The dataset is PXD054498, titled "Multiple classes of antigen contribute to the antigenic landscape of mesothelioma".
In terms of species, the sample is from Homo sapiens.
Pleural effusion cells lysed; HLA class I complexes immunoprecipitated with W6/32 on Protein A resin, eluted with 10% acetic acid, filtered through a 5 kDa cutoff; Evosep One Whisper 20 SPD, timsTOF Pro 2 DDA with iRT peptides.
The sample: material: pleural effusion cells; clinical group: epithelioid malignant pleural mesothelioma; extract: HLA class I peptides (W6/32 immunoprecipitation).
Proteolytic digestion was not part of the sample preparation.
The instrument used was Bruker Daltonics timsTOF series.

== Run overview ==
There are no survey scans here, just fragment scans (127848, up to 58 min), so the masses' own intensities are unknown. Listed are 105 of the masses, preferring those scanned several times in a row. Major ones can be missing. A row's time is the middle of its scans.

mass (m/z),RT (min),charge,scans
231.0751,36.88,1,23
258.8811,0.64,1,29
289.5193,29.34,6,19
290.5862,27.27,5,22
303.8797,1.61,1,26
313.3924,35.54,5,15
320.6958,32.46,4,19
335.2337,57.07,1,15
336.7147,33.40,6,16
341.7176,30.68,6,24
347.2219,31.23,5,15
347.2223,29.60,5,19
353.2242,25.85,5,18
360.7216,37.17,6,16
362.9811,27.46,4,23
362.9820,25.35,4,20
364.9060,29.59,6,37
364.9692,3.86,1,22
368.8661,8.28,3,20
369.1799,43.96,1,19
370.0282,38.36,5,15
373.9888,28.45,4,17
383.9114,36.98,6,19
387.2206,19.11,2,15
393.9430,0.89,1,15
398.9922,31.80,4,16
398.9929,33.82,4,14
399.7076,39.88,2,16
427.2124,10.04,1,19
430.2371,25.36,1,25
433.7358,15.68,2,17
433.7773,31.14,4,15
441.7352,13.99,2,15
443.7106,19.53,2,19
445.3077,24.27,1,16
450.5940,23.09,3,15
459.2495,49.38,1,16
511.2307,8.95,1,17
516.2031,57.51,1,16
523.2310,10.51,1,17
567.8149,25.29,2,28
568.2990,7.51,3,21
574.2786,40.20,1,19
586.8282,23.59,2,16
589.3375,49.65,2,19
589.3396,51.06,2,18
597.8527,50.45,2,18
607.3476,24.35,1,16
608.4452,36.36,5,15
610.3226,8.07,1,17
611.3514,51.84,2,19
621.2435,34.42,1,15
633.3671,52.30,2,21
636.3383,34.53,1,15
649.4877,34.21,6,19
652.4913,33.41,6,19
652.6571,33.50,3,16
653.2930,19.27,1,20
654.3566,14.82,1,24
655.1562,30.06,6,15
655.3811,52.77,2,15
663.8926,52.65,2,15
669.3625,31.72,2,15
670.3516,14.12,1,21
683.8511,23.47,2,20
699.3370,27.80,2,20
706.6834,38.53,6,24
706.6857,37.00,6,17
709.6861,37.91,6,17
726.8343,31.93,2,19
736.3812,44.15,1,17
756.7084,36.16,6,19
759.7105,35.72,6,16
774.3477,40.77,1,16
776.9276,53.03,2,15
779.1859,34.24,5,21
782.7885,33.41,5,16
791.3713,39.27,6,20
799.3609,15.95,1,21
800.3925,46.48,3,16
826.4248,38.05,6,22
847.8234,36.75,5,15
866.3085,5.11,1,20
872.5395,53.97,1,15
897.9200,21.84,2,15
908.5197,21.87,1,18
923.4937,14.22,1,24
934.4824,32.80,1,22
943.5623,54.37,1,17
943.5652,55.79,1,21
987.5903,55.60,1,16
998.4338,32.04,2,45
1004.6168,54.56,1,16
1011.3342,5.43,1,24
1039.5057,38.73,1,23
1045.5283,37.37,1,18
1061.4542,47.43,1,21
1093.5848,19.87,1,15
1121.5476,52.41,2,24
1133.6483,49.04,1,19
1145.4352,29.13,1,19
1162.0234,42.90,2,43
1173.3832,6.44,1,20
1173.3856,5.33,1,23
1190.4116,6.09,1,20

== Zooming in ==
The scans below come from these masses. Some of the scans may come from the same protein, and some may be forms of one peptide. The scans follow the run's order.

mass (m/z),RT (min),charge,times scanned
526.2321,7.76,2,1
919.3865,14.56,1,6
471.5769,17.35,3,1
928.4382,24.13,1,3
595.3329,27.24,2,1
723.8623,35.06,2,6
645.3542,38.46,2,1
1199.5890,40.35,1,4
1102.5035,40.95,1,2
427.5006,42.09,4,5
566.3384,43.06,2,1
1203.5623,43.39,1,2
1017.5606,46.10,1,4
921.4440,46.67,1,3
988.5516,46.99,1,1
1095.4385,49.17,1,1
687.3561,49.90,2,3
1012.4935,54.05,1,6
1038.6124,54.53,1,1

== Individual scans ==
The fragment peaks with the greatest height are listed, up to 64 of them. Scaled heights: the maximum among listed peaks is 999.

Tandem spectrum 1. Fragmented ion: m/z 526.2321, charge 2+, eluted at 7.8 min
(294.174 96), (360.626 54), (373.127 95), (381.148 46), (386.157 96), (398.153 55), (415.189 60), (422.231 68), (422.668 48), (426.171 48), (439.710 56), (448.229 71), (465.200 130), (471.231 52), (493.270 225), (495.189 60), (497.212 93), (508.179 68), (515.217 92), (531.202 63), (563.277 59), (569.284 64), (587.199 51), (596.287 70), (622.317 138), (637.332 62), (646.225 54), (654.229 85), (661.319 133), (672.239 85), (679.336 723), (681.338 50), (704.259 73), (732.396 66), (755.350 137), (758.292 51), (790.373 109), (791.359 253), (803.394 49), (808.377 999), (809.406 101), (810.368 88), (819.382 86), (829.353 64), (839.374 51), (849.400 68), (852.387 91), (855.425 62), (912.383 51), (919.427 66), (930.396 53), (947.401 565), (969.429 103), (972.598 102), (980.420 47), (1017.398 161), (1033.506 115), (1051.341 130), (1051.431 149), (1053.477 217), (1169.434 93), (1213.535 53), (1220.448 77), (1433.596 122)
Shortlist: {"NEEGEAQKF": "99%"}
Protein: Antigen peptide transporter 1 (TAP1, Q03518)
Identified fragments: y2 at 294.174, b3 at 373.127, int(GEAQ) at 386.157, y3 at 422.231, y4 at 493.270, y5 at 622.317, y6-H2O at 661.319, y6 at 679.336, b7 at 758.292, y7-H2O at 790.373, y7-NH3 at 791.359, y7 at 808.377, y8-H2O at 919.427

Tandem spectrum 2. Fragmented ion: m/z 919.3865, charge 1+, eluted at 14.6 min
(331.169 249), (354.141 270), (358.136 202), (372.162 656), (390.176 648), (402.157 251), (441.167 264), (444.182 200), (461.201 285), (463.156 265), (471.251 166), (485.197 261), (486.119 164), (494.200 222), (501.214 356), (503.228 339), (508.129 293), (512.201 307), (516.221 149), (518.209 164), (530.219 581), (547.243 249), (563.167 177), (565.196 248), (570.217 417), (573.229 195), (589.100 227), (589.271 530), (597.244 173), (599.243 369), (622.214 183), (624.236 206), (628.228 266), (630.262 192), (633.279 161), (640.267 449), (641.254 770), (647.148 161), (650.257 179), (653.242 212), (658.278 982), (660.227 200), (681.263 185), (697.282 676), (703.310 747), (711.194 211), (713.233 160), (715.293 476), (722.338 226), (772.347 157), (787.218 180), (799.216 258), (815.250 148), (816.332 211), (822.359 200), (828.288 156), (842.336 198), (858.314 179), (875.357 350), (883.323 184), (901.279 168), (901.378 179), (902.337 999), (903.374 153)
Shortlist: {"SENAGAQGW": "99%"}
Protein: Antigen peptide transporter 1 (TAP1, Q03518)
Identified fragments: y3-H2O at 372.162, y3 at 390.176, b4 at 402.157, b5-H2O at 441.167, y4-NH3 at 444.182, y4 at 461.201, y5-NH3 at 501.214, b6-H2O at 512.201, b6 at 530.219, y6 at 589.271, b7-H2O at 640.267, b7-NH3 at 641.254, b7 at 658.278, b8-H2O at 697.282, y7 at 703.310, b8 at 715.293, parent-H2O at 901.378

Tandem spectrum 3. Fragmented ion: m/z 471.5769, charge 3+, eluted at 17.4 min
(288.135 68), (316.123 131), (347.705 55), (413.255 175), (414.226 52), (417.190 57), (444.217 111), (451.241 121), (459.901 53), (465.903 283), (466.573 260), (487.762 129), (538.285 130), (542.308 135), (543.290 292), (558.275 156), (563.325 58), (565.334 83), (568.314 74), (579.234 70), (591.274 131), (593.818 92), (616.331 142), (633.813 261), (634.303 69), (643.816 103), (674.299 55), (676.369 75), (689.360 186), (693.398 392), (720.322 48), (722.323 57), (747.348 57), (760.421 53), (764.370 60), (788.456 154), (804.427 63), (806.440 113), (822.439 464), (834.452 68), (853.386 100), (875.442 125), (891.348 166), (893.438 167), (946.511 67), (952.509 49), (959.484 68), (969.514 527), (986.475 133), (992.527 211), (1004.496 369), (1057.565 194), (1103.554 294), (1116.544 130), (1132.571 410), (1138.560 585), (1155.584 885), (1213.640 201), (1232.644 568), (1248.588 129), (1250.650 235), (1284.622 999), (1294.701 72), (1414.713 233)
Shortlist: {"KEWFEQRKVY": "99%"}
Protein: Zinc finger E-box-binding homeobox 2 (ZEB2, O60315)
Identified fragments: int(EW-CO) at 288.135, int(EW) at 316.123, int(QRK) at 413.255, b3 at 444.217, parent-NH3+++ at 465.903, b8-NH3++ at 558.275, y4 at 565.334, b4 at 591.274, b9++ at 616.331, y9-H2O++ at 633.813, y9-NH3++ at 634.303, y5-NH3 at 676.369, y5 at 693.398, b5 at 720.322, y6-H2O at 804.427, y6 at 822.439, y7-NH3 at 952.509, y7 at 969.514, b7-H2O at 986.475, b7 at 1004.496, b8 at 1132.571, y8-NH3 at 1138.560, y8 at 1155.584, b9-H2O at 1213.640, y9 at 1284.622

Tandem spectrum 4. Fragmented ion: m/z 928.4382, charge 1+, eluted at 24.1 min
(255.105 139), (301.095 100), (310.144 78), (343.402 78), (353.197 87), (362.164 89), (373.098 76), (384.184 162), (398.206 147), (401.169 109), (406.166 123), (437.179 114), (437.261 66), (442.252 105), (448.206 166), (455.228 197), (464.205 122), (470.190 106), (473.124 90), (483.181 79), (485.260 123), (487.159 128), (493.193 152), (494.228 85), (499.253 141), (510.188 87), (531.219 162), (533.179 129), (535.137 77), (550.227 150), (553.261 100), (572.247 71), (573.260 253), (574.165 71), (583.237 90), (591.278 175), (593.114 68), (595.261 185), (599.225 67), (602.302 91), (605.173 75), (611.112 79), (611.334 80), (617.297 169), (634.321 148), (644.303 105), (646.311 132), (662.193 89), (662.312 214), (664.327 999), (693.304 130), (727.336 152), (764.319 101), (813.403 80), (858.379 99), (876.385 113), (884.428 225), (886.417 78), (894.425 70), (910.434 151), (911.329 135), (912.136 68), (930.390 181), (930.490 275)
Shortlist: {"TYPTGAATF": "99%"}
Protein: Zinc finger E-box-binding homeobox 2 (ZEB2, O60315)
Identified fragments: b3 at 362.164, int(PTGAA) at 398.206, y5-H2O at 448.206, int(PTGAAT) at 499.253, b6-H2O at 573.260, b6 at 591.278, a7 at 634.321, b7-H2O at 644.303, y7-H2O at 646.311, b7 at 662.312, y7 at 664.327, parent-H2O at 910.434

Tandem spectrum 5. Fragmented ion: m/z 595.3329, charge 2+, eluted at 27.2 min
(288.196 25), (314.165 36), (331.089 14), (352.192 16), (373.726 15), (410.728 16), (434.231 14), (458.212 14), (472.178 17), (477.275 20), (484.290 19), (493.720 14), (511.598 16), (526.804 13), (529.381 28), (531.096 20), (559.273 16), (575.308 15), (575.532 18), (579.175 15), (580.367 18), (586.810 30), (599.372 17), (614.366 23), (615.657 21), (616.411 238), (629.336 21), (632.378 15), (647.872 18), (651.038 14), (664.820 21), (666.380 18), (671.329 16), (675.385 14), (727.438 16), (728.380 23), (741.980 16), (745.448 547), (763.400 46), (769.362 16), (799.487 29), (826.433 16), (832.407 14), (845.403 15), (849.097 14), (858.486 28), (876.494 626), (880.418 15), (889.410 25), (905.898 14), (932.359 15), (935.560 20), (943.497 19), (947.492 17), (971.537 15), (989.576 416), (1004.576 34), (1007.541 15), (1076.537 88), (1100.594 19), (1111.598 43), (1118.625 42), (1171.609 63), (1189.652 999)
Shortlist: {"AEIMESIKRL": "99%"}
Protein: Structural maintenance of chromosomes protein 1A (SMC1A, Q14683)
Identified fragments: y2 at 288.196, b3 at 314.165, y4 at 529.381, parent-NH3++ at 586.810, y5-NH3 at 599.372, y5 at 616.411, y6-H2O at 727.438, y6 at 745.448, y7-H2O at 858.486, y7 at 876.494, y8 at 989.576, y9-H2O at 1100.594, y9 at 1118.625, parent at 1189.652

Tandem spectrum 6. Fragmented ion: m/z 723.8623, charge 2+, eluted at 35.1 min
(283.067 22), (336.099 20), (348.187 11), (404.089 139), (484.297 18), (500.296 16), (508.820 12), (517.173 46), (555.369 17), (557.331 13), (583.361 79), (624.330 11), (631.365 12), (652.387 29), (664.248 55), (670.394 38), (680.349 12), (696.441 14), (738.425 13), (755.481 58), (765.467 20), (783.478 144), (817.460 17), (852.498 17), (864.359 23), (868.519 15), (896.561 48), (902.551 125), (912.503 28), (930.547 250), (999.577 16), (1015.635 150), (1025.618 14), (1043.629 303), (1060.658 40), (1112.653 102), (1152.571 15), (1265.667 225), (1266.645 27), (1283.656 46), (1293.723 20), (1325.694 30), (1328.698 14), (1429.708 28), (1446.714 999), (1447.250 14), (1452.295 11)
Shortlist: none found

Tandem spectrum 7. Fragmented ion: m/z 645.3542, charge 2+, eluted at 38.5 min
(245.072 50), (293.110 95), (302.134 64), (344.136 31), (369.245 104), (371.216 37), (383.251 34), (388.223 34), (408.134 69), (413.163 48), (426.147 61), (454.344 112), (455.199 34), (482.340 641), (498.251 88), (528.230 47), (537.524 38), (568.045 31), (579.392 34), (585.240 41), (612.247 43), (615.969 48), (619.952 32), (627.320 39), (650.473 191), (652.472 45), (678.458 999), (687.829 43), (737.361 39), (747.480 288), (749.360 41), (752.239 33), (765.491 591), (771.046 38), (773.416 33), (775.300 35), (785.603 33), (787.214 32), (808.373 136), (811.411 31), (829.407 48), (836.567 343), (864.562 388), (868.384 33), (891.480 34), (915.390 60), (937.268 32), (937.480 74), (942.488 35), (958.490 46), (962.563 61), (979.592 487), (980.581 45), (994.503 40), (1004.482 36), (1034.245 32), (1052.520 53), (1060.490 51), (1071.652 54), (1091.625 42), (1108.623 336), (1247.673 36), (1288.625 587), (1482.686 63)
Shortlist: {"RVILPVSVDEY": "99%"}
Protein: Phosphatidylinositol transfer protein alpha isoform (PITPNA, Q00169)
Identified fragments: int(DE) at 245.072, y2-H2O at 293.110, int(SVD) at 302.134, b7++ at 383.251, y3-H2O at 408.134, y3 at 426.147, a4 at 454.344, b4 at 482.340, int(PVSVD) at 498.251, b5 at 579.392, y5 at 612.247, a6 at 650.473, b6 at 678.458, b7-H2O at 747.480, b7 at 765.491, y7 at 808.373, a8 at 836.567, b8 at 864.562, b9-NH3 at 962.563, b9 at 979.592, b9 isotope at 980.581, b10 at 1108.623

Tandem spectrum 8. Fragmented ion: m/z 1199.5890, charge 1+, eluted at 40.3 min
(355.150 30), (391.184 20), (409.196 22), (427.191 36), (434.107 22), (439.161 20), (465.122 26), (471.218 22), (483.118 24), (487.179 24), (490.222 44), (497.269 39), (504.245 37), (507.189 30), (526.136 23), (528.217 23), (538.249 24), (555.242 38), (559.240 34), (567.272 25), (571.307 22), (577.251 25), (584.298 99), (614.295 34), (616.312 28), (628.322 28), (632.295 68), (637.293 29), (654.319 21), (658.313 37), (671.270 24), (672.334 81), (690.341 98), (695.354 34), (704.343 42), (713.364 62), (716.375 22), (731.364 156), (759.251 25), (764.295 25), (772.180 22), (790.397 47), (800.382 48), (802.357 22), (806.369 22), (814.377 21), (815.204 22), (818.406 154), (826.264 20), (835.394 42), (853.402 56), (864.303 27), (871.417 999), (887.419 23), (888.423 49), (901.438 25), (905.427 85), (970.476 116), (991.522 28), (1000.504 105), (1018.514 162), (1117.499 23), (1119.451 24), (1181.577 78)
Shortlist: {"TQVPASFSSLY": "99%"}
Protein: Armadillo repeat-containing X-linked protein 2 (ARMCX2, Q7L311)
Identified fragments: int(PASFS) at 490.222, b5 at 497.269, b6-NH3 at 567.272, int(PASFSS) at 577.251, b6 at 584.298, b7-H2O at 713.364, b7 at 731.364, a8 at 790.397, b8-H2O at 800.382, b8 at 818.406, y8-H2O at 853.402, y8 at 871.417, b9-H2O at 887.419, b9-NH3 at 888.423, b9 at 905.427, y9 at 970.476, b10-H2O at 1000.504, b10 at 1018.514, parent-H2O at 1181.577

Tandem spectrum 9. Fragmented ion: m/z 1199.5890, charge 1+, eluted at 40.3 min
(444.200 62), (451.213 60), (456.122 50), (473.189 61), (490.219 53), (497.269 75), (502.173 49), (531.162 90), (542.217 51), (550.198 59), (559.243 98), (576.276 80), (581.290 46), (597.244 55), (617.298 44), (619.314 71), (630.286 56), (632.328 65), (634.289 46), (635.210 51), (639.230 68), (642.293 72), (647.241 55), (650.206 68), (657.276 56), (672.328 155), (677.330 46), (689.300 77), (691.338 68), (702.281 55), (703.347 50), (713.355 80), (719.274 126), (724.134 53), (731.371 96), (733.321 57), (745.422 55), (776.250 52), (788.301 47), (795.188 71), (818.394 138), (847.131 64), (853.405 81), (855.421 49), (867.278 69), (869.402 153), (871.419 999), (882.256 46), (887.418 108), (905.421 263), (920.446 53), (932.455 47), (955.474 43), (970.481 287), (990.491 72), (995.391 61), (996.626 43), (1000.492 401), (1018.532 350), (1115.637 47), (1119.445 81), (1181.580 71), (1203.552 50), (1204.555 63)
The same precursor as scan 8 and at about the same time. Recurring here: that scan's b5, b7, b8, b9, b10, y8 and y9.
Shortlist: {"TQVPASFSSLY": "99%"}
Protein: Armadillo repeat-containing X-linked protein 2 (ARMCX2, Q7L311)
Identified fragments: y4-H2O at 451.213, b5 at 497.269, y6 at 703.347, b7-H2O at 713.355, b7 at 731.371, b8 at 818.394, y8-H2O at 853.405, y8 at 871.419, b9-H2O at 887.418, b9 at 905.421, y9 at 970.481, b10-H2O at 1000.492, b10 at 1018.532, parent-H2O at 1181.580

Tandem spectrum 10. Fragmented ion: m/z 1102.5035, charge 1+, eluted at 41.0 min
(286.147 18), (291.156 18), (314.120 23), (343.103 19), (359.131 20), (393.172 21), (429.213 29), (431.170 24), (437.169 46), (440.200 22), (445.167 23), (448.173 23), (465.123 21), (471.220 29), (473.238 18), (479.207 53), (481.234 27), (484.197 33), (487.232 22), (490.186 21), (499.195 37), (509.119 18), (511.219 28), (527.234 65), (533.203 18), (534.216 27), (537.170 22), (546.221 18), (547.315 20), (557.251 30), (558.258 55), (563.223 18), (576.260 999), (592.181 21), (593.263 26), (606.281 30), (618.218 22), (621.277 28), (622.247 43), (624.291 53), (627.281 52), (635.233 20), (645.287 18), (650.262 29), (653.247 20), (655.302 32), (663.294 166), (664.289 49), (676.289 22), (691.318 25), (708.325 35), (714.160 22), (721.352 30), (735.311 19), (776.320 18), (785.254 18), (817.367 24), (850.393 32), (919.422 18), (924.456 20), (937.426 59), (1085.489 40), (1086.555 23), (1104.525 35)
Shortlist: {"YYLSPPESF": "99%"}
Protein: Protein transport protein Sec61 subunit alpha isoform 1 (SEC61A1, P61619)
Identified fragments: y4 at 479.207, b4 at 527.234, y5-H2O at 558.258, y5 at 576.260, b5-H2O at 606.281, b5 at 624.291, y6-H2O at 645.287, y6 at 663.294, y6 isotope at 664.289, b6 at 721.352, b7 at 850.393, b8-H2O at 919.422, b8 at 937.426, parent-NH3 at 1085.489

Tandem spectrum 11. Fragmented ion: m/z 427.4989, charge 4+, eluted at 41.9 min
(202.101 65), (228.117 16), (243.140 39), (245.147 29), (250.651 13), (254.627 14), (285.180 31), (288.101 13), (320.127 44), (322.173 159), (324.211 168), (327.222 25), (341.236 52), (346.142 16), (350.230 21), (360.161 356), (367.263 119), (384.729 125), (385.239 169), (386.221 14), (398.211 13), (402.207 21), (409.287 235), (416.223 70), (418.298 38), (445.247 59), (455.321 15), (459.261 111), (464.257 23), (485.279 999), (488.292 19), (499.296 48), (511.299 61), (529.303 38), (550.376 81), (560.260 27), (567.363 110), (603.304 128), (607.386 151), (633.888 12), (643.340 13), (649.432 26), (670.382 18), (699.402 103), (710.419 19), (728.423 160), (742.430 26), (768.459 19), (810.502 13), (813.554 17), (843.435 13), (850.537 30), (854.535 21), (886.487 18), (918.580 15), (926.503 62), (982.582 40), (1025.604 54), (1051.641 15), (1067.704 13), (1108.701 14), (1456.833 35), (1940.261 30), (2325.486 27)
Shortlist: no reliable match

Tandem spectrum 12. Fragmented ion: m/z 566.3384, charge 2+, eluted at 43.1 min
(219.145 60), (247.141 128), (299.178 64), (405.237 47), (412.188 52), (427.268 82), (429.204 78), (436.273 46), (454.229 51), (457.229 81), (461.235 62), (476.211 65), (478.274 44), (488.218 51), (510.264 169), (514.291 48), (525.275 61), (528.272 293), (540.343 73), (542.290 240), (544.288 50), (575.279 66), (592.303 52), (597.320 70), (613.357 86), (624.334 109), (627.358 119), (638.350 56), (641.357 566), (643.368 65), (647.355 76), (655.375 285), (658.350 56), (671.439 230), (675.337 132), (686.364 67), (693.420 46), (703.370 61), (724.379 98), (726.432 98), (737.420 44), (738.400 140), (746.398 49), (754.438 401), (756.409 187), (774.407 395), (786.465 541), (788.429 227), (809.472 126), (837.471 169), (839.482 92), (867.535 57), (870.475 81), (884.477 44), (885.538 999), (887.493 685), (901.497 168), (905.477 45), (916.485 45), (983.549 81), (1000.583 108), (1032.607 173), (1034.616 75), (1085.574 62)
Shortlist: {"VFVDNKALLL": "99%"}
Protein: Zinc finger E-box-binding homeobox 2 (ZEB2, O60315)
Identified fragments: a2 at 219.145, b2 at 247.141, int(NKAL) at 427.268, int(DNKA) at 429.204, int(VDNK) at 457.229, b4 at 461.235, int(FVDN) at 476.211, b5 at 575.279, y6 at 671.439, b6 at 703.370, b7-H2O at 756.409, b7 at 774.407, y7 at 786.465, y8-H2O at 867.535, b8-NH3 at 870.475, y8 at 885.538, b8 at 887.493, b9-NH3 at 983.549, b9 at 1000.583, y9 at 1032.607

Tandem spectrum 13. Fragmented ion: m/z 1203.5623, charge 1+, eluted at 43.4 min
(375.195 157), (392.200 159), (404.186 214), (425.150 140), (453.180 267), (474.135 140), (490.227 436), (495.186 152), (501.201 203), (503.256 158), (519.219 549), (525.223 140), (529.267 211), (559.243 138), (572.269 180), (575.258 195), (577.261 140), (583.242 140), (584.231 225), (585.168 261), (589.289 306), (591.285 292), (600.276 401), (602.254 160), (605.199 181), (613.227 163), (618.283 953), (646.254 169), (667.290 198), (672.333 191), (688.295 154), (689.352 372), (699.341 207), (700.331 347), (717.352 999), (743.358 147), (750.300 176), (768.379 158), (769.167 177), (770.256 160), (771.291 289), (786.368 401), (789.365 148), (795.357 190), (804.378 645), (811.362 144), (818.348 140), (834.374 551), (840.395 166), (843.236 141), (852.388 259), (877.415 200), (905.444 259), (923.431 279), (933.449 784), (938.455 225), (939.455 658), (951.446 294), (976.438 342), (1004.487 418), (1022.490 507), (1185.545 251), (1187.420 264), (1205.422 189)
Shortlist: {"VQFQDVSFAY": "99%"}
Protein: Antigen peptide transporter 1 (TAP1, Q03518)
Identified fragments: b3 at 375.195, int(QFQ) at 404.186, int(FQDV) at 490.227, b4 at 503.256, int(QFQD) at 519.219, b5-H2O at 600.276, b5 at 618.283, a6 at 689.352, b6-H2O at 699.341, b6-NH3 at 700.331, b6 at 717.352, b7-H2O at 786.368, b7 at 804.378, y7-H2O at 811.362, b8-H2O at 933.449, b8 at 951.446, y8 at 976.438, b9-H2O at 1004.487, b9 at 1022.490, parent-H2O at 1185.545

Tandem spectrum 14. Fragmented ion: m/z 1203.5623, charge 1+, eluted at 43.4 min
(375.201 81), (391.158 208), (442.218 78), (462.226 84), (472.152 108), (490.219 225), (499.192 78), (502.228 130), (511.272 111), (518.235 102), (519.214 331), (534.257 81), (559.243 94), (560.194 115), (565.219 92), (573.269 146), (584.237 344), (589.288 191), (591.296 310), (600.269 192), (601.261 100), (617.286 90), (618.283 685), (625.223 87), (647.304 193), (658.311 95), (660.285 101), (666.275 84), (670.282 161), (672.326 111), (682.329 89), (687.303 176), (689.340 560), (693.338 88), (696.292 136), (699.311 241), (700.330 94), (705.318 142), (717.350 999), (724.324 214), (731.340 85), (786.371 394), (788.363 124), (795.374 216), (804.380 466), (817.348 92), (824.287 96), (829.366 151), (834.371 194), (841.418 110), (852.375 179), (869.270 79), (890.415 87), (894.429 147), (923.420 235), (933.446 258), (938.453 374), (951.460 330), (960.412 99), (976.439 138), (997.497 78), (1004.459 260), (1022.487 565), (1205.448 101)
The same precursor as scan 13 and at about the same time. Shared peaks include that scan's b3, b5, b6, b7, b8, b9 and y8.
Shortlist: {"VQFQDVSFAY": "99%"}
Protein: Antigen peptide transporter 1 (TAP1, Q03518)
Identified fragments: b3 at 375.201, int(FQD) at 391.158, int(FQDV) at 490.219, int(QFQD) at 519.214, b5-H2O at 600.269, b5-NH3 at 601.261, b5 at 618.283, b6-NH3 at 700.330, b6 at 717.350, b7-H2O at 786.371, b7 at 804.380, y7 at 829.366, b8-H2O at 933.446, b8 at 951.460, y8 at 976.439, b9 at 1022.487

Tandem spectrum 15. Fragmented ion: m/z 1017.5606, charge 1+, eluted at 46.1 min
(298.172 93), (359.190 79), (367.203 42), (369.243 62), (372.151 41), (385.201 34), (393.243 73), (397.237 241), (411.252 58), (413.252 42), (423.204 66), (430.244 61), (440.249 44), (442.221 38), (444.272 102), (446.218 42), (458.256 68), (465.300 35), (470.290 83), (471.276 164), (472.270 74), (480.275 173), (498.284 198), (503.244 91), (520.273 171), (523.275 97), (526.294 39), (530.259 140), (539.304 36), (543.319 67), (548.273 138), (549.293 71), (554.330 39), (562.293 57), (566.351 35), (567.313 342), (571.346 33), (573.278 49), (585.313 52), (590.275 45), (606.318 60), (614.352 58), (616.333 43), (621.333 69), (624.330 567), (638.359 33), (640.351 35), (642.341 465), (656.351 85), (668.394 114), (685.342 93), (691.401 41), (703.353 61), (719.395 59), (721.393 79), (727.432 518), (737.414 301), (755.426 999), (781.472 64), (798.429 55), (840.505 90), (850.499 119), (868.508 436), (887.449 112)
Shortlist: {"SPIVTSGLIM": "99%"}
Protein: Protein transport protein Sec61 subunit alpha isoform 1 (SEC61A1, P61619) (or a close relative)
Identified fragments: b3 at 298.172, int(TSGL) at 359.190, a4 at 369.243, b4 at 397.237, int(PIVT) at 411.252, a5 at 470.290, b5-H2O at 480.275, b5 at 498.284, y5 at 520.273, b6-H2O at 567.313, b6 at 585.313, y6 at 621.333, b7-H2O at 624.330, b7 at 642.341, a8 at 727.432, b8-H2O at 737.414, b8 at 755.426, a9 at 840.505, b9-H2O at 850.499, b9 at 868.508

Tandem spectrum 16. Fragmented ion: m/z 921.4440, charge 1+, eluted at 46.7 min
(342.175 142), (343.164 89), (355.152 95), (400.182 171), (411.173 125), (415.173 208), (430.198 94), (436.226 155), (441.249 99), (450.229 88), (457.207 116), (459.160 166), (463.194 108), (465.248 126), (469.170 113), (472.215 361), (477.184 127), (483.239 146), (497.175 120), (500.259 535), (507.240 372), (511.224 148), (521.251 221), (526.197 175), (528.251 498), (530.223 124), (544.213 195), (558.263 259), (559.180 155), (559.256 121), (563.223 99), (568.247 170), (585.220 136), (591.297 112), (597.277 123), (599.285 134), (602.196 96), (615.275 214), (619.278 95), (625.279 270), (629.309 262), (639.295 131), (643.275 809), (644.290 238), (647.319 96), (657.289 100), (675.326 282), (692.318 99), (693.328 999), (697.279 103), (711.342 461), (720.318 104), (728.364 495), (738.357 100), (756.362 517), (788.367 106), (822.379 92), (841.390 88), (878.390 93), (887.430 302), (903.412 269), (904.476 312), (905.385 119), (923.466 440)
Shortlist: {"VEWGGGGIF": "99%"}
Protein: PHD finger protein 1 (PHF1, O43189)
Identified fragments: y5 at 450.229, b4 at 472.215, b5-H2O at 511.224, b6-H2O at 568.247, a7 at 615.275, b7 at 643.275, y7 at 693.328, a8 at 728.364, b8-H2O at 738.357, b8 at 756.362, y8 at 822.379

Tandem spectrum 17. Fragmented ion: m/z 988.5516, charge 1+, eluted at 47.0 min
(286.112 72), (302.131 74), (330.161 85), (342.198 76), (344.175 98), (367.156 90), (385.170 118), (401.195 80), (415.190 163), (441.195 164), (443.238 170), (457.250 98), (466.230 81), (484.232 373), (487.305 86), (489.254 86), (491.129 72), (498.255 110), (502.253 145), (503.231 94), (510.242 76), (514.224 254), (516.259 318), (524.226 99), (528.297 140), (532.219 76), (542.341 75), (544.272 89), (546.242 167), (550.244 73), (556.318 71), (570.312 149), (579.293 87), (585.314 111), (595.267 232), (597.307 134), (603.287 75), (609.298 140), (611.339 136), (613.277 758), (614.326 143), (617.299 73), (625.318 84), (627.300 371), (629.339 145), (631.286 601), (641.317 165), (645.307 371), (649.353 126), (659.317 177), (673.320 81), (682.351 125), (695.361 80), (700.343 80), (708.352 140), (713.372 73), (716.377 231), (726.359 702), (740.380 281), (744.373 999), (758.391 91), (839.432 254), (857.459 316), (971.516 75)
Shortlist: {"VETATELLL": "70%", "ELTASELLL": "30%"}
Protein: Ubiquitin-conjugating enzyme E2 K (UBE2K, P61086), if the peptide is right
Identified fragments for the leading candidate: int(ETA) at 302.131, b3 at 330.161, int(TEL) at 344.175, b4 at 401.195, b5-H2O at 484.232, y4 at 487.305, b5 at 502.253, a6 at 603.287, b6-H2O at 613.277, b6 at 631.286, a7 at 716.377, b7-H2O at 726.359, b7 at 744.373, b8-H2O at 839.432, b8 at 857.459, parent-NH3 at 971.516

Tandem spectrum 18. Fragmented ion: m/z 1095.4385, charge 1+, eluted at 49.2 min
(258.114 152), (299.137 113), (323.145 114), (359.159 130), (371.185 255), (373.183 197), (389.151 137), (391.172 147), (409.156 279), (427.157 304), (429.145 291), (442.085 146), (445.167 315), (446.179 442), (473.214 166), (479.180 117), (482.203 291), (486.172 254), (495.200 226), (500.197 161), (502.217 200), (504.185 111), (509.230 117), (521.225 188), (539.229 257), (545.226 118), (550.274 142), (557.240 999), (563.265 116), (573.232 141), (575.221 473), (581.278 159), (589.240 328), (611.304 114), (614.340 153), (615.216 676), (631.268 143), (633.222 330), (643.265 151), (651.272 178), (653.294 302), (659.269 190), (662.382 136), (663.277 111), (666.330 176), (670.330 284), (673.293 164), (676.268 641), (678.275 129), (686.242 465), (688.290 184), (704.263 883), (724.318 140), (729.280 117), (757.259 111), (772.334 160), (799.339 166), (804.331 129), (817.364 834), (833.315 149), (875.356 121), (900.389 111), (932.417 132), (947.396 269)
Shortlist: {"EEWMGALEM": "99%"}
Protein: T-cell activation Rho GTPase-activating protein (TAGAP, Q8N103)
Identified fragments: int(GALE) at 371.185, int(MGAL) at 373.183, b3 at 445.167, int(WMGA) at 446.179, y5-H2O at 502.217, int(EWMG) at 504.185, b5-H2O at 615.216, b5 at 633.222, y6 at 651.272, a6 at 676.268, b6-H2O at 686.242, b6 at 704.263, b7-H2O at 799.339, b7 at 817.364

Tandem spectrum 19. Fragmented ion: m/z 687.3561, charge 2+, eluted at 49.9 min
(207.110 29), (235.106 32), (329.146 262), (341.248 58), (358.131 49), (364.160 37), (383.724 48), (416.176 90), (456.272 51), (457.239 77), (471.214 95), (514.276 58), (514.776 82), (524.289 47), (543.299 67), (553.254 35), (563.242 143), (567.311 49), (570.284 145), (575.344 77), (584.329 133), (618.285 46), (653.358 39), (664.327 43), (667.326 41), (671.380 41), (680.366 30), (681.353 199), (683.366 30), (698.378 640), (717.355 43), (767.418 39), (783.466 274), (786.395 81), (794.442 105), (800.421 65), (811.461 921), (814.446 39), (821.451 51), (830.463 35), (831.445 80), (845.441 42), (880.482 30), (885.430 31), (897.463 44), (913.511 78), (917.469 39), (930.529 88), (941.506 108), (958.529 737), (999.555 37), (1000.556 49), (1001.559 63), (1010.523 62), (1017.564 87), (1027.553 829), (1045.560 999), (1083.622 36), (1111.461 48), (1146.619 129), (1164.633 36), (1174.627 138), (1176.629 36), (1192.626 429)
Shortlist: {"KLVDQNIFSFY": "99%"}
Protein: Cathepsin D (CTSD, P07339)
Identified fragments: int(FS-CO) at 207.110, int(FS) at 235.106, y2 at 329.146, b3 at 341.248, int(DQN) at 358.131, y3 at 416.176, b4 at 456.272, int(DQNI) at 471.214, b9-H2O++ at 514.276, b9-NH3++ at 514.776, y4 at 563.242, b5-NH3 at 567.311, b5 at 584.329, b6-H2O at 680.366, b6-NH3 at 681.353, b6 at 698.378, a7 at 783.466, b7-NH3 at 794.442, b7 at 811.461, a8 at 930.529, b8-NH3 at 941.506, b8 at 958.529, a9 at 1017.564, b9-H2O at 1027.553, b9 at 1045.560, a10 at 1164.633, b10-H2O at 1174.627, b10 at 1192.626

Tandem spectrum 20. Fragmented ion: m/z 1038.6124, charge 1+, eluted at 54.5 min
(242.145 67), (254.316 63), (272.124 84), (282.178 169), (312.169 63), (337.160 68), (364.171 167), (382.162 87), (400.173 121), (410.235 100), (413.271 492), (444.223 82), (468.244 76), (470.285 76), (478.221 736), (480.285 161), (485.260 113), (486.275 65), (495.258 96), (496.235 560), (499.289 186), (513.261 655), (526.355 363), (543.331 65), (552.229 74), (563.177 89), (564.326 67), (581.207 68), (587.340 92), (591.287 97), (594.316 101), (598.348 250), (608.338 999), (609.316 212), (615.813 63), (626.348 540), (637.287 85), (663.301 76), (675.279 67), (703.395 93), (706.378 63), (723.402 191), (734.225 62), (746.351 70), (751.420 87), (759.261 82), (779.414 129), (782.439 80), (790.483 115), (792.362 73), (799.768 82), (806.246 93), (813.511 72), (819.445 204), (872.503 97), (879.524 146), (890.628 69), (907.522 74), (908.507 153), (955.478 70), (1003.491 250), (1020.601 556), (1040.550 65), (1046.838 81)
Shortlist: {"QPSSLLPLAL": "98%"}
Protein: Cathepsin D (CTSD, P07339)
Identified fragments: int(PSS) at 272.124, int(PLA) at 282.178, b4 at 400.173, y4 at 413.271, b5-H2O at 495.258, b5-NH3 at 496.235, b5 at 513.261, y5 at 526.355, a6 at 598.348, b6-H2O at 608.338, b6-NH3 at 609.316, b6 at 626.348, b7-NH3 at 706.378, b7 at 723.402, y8 at 813.511, b8-NH3 at 819.445, a9 at 879.524, b9 at 907.522, parent-H2O at 1020.601

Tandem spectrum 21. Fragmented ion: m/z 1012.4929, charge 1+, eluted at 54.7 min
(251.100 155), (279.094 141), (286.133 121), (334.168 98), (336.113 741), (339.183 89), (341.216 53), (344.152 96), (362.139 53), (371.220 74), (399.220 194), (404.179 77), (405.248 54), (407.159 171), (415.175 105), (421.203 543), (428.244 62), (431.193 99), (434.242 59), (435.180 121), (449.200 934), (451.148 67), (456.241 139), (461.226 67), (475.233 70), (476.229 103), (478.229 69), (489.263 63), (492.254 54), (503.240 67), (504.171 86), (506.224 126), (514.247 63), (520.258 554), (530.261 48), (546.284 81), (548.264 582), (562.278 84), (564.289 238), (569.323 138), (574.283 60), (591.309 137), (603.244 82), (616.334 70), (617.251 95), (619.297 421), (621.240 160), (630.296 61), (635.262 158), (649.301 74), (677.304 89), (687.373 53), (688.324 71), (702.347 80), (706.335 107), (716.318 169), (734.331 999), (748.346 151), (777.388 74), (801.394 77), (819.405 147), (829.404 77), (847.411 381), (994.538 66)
Shortlist: {"DYGIVADLF": "99%"}
Protein: Electron transfer flavoprotein subunit alpha, mitochondrial (ETFA, P13804)
Identified fragments: a2 at 251.100, b2 at 279.094, int(VAD) at 286.133, int(YGI) at 334.168, b3 at 336.113, int(GIVA) at 341.216, int(IVAD) at 399.220, a4 at 421.203, b4-H2O at 431.193, b4 at 449.200, b5-H2O at 530.261, y5-H2O at 546.284, b5 at 548.264, y5 at 564.289, a6 at 591.309, b6 at 619.297, a7 at 706.335, b7-H2O at 716.318, b7 at 734.331, a8 at 819.405, b8-H2O at 829.404, b8 at 847.411

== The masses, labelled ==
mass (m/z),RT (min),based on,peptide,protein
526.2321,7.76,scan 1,NEEGEAQKF,TAP1
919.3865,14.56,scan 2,SENAGAQGW,TAP1
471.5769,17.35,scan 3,KEWFEQRKVY,ZEB2
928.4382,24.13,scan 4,TYPTGAATF,ZEB2
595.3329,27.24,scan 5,AEIMESIKRL,SMC1A
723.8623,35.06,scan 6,not assigned,-
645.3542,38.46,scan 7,RVILPVSVDEY,PITPNA
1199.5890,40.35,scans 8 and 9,TQVPASFSSLY,ARMCX2
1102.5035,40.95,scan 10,YYLSPPESF,SEC61A1
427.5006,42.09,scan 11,not assigned,-
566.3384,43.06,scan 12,VFVDNKALLL,ZEB2
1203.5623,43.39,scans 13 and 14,VQFQDVSFAY,TAP1
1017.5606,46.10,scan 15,SPIVTSGLIM,SEC61A1 (or a close relative)
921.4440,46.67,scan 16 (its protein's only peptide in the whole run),VEWGGGGIF,PHF1 (rests on one peptide)
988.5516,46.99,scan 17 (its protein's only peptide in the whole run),VETATELLL (uncertain),"UBE2K, if the peptide is right (rests on one peptide)"
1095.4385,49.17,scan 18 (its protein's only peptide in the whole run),EEWMGALEM,TAGAP (rests on one peptide)
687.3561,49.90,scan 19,KLVDQNIFSFY,CTSD
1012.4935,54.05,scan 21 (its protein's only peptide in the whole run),DYGIVADLF,ETFA (rests on one peptide)
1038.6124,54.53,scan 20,QPSSLLPLAL,CTSD

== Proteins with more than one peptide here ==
- Scans 1, 2, 13 and 14: 3 peptides of Antigen peptide transporter 1 (TAP1, Q03518). These scans cover residues 84-92, 382-390 and 503-512 of its 748 residues.
- Scans 3, 4 and 12: 3 peptides of Zinc finger E-box-binding homeobox 2 (ZEB2, O60315). These scans cover residues 627-636, 689-698 and 938-946 of its 1214 residues.
- Scans 10 and 15: 2 peptides of Protein transport protein Sec61 subunit alpha isoform 1 (SEC61A1, P61619). These scans cover residues 82-91 and 343-351 of its 476 residues. 1 of the peptides could also come from a close relative.
- Scans 19 and 20: 2 peptides of Cathepsin D (CTSD, P07339). These scans cover residues 2-11 and 222-232 of its 412 residues.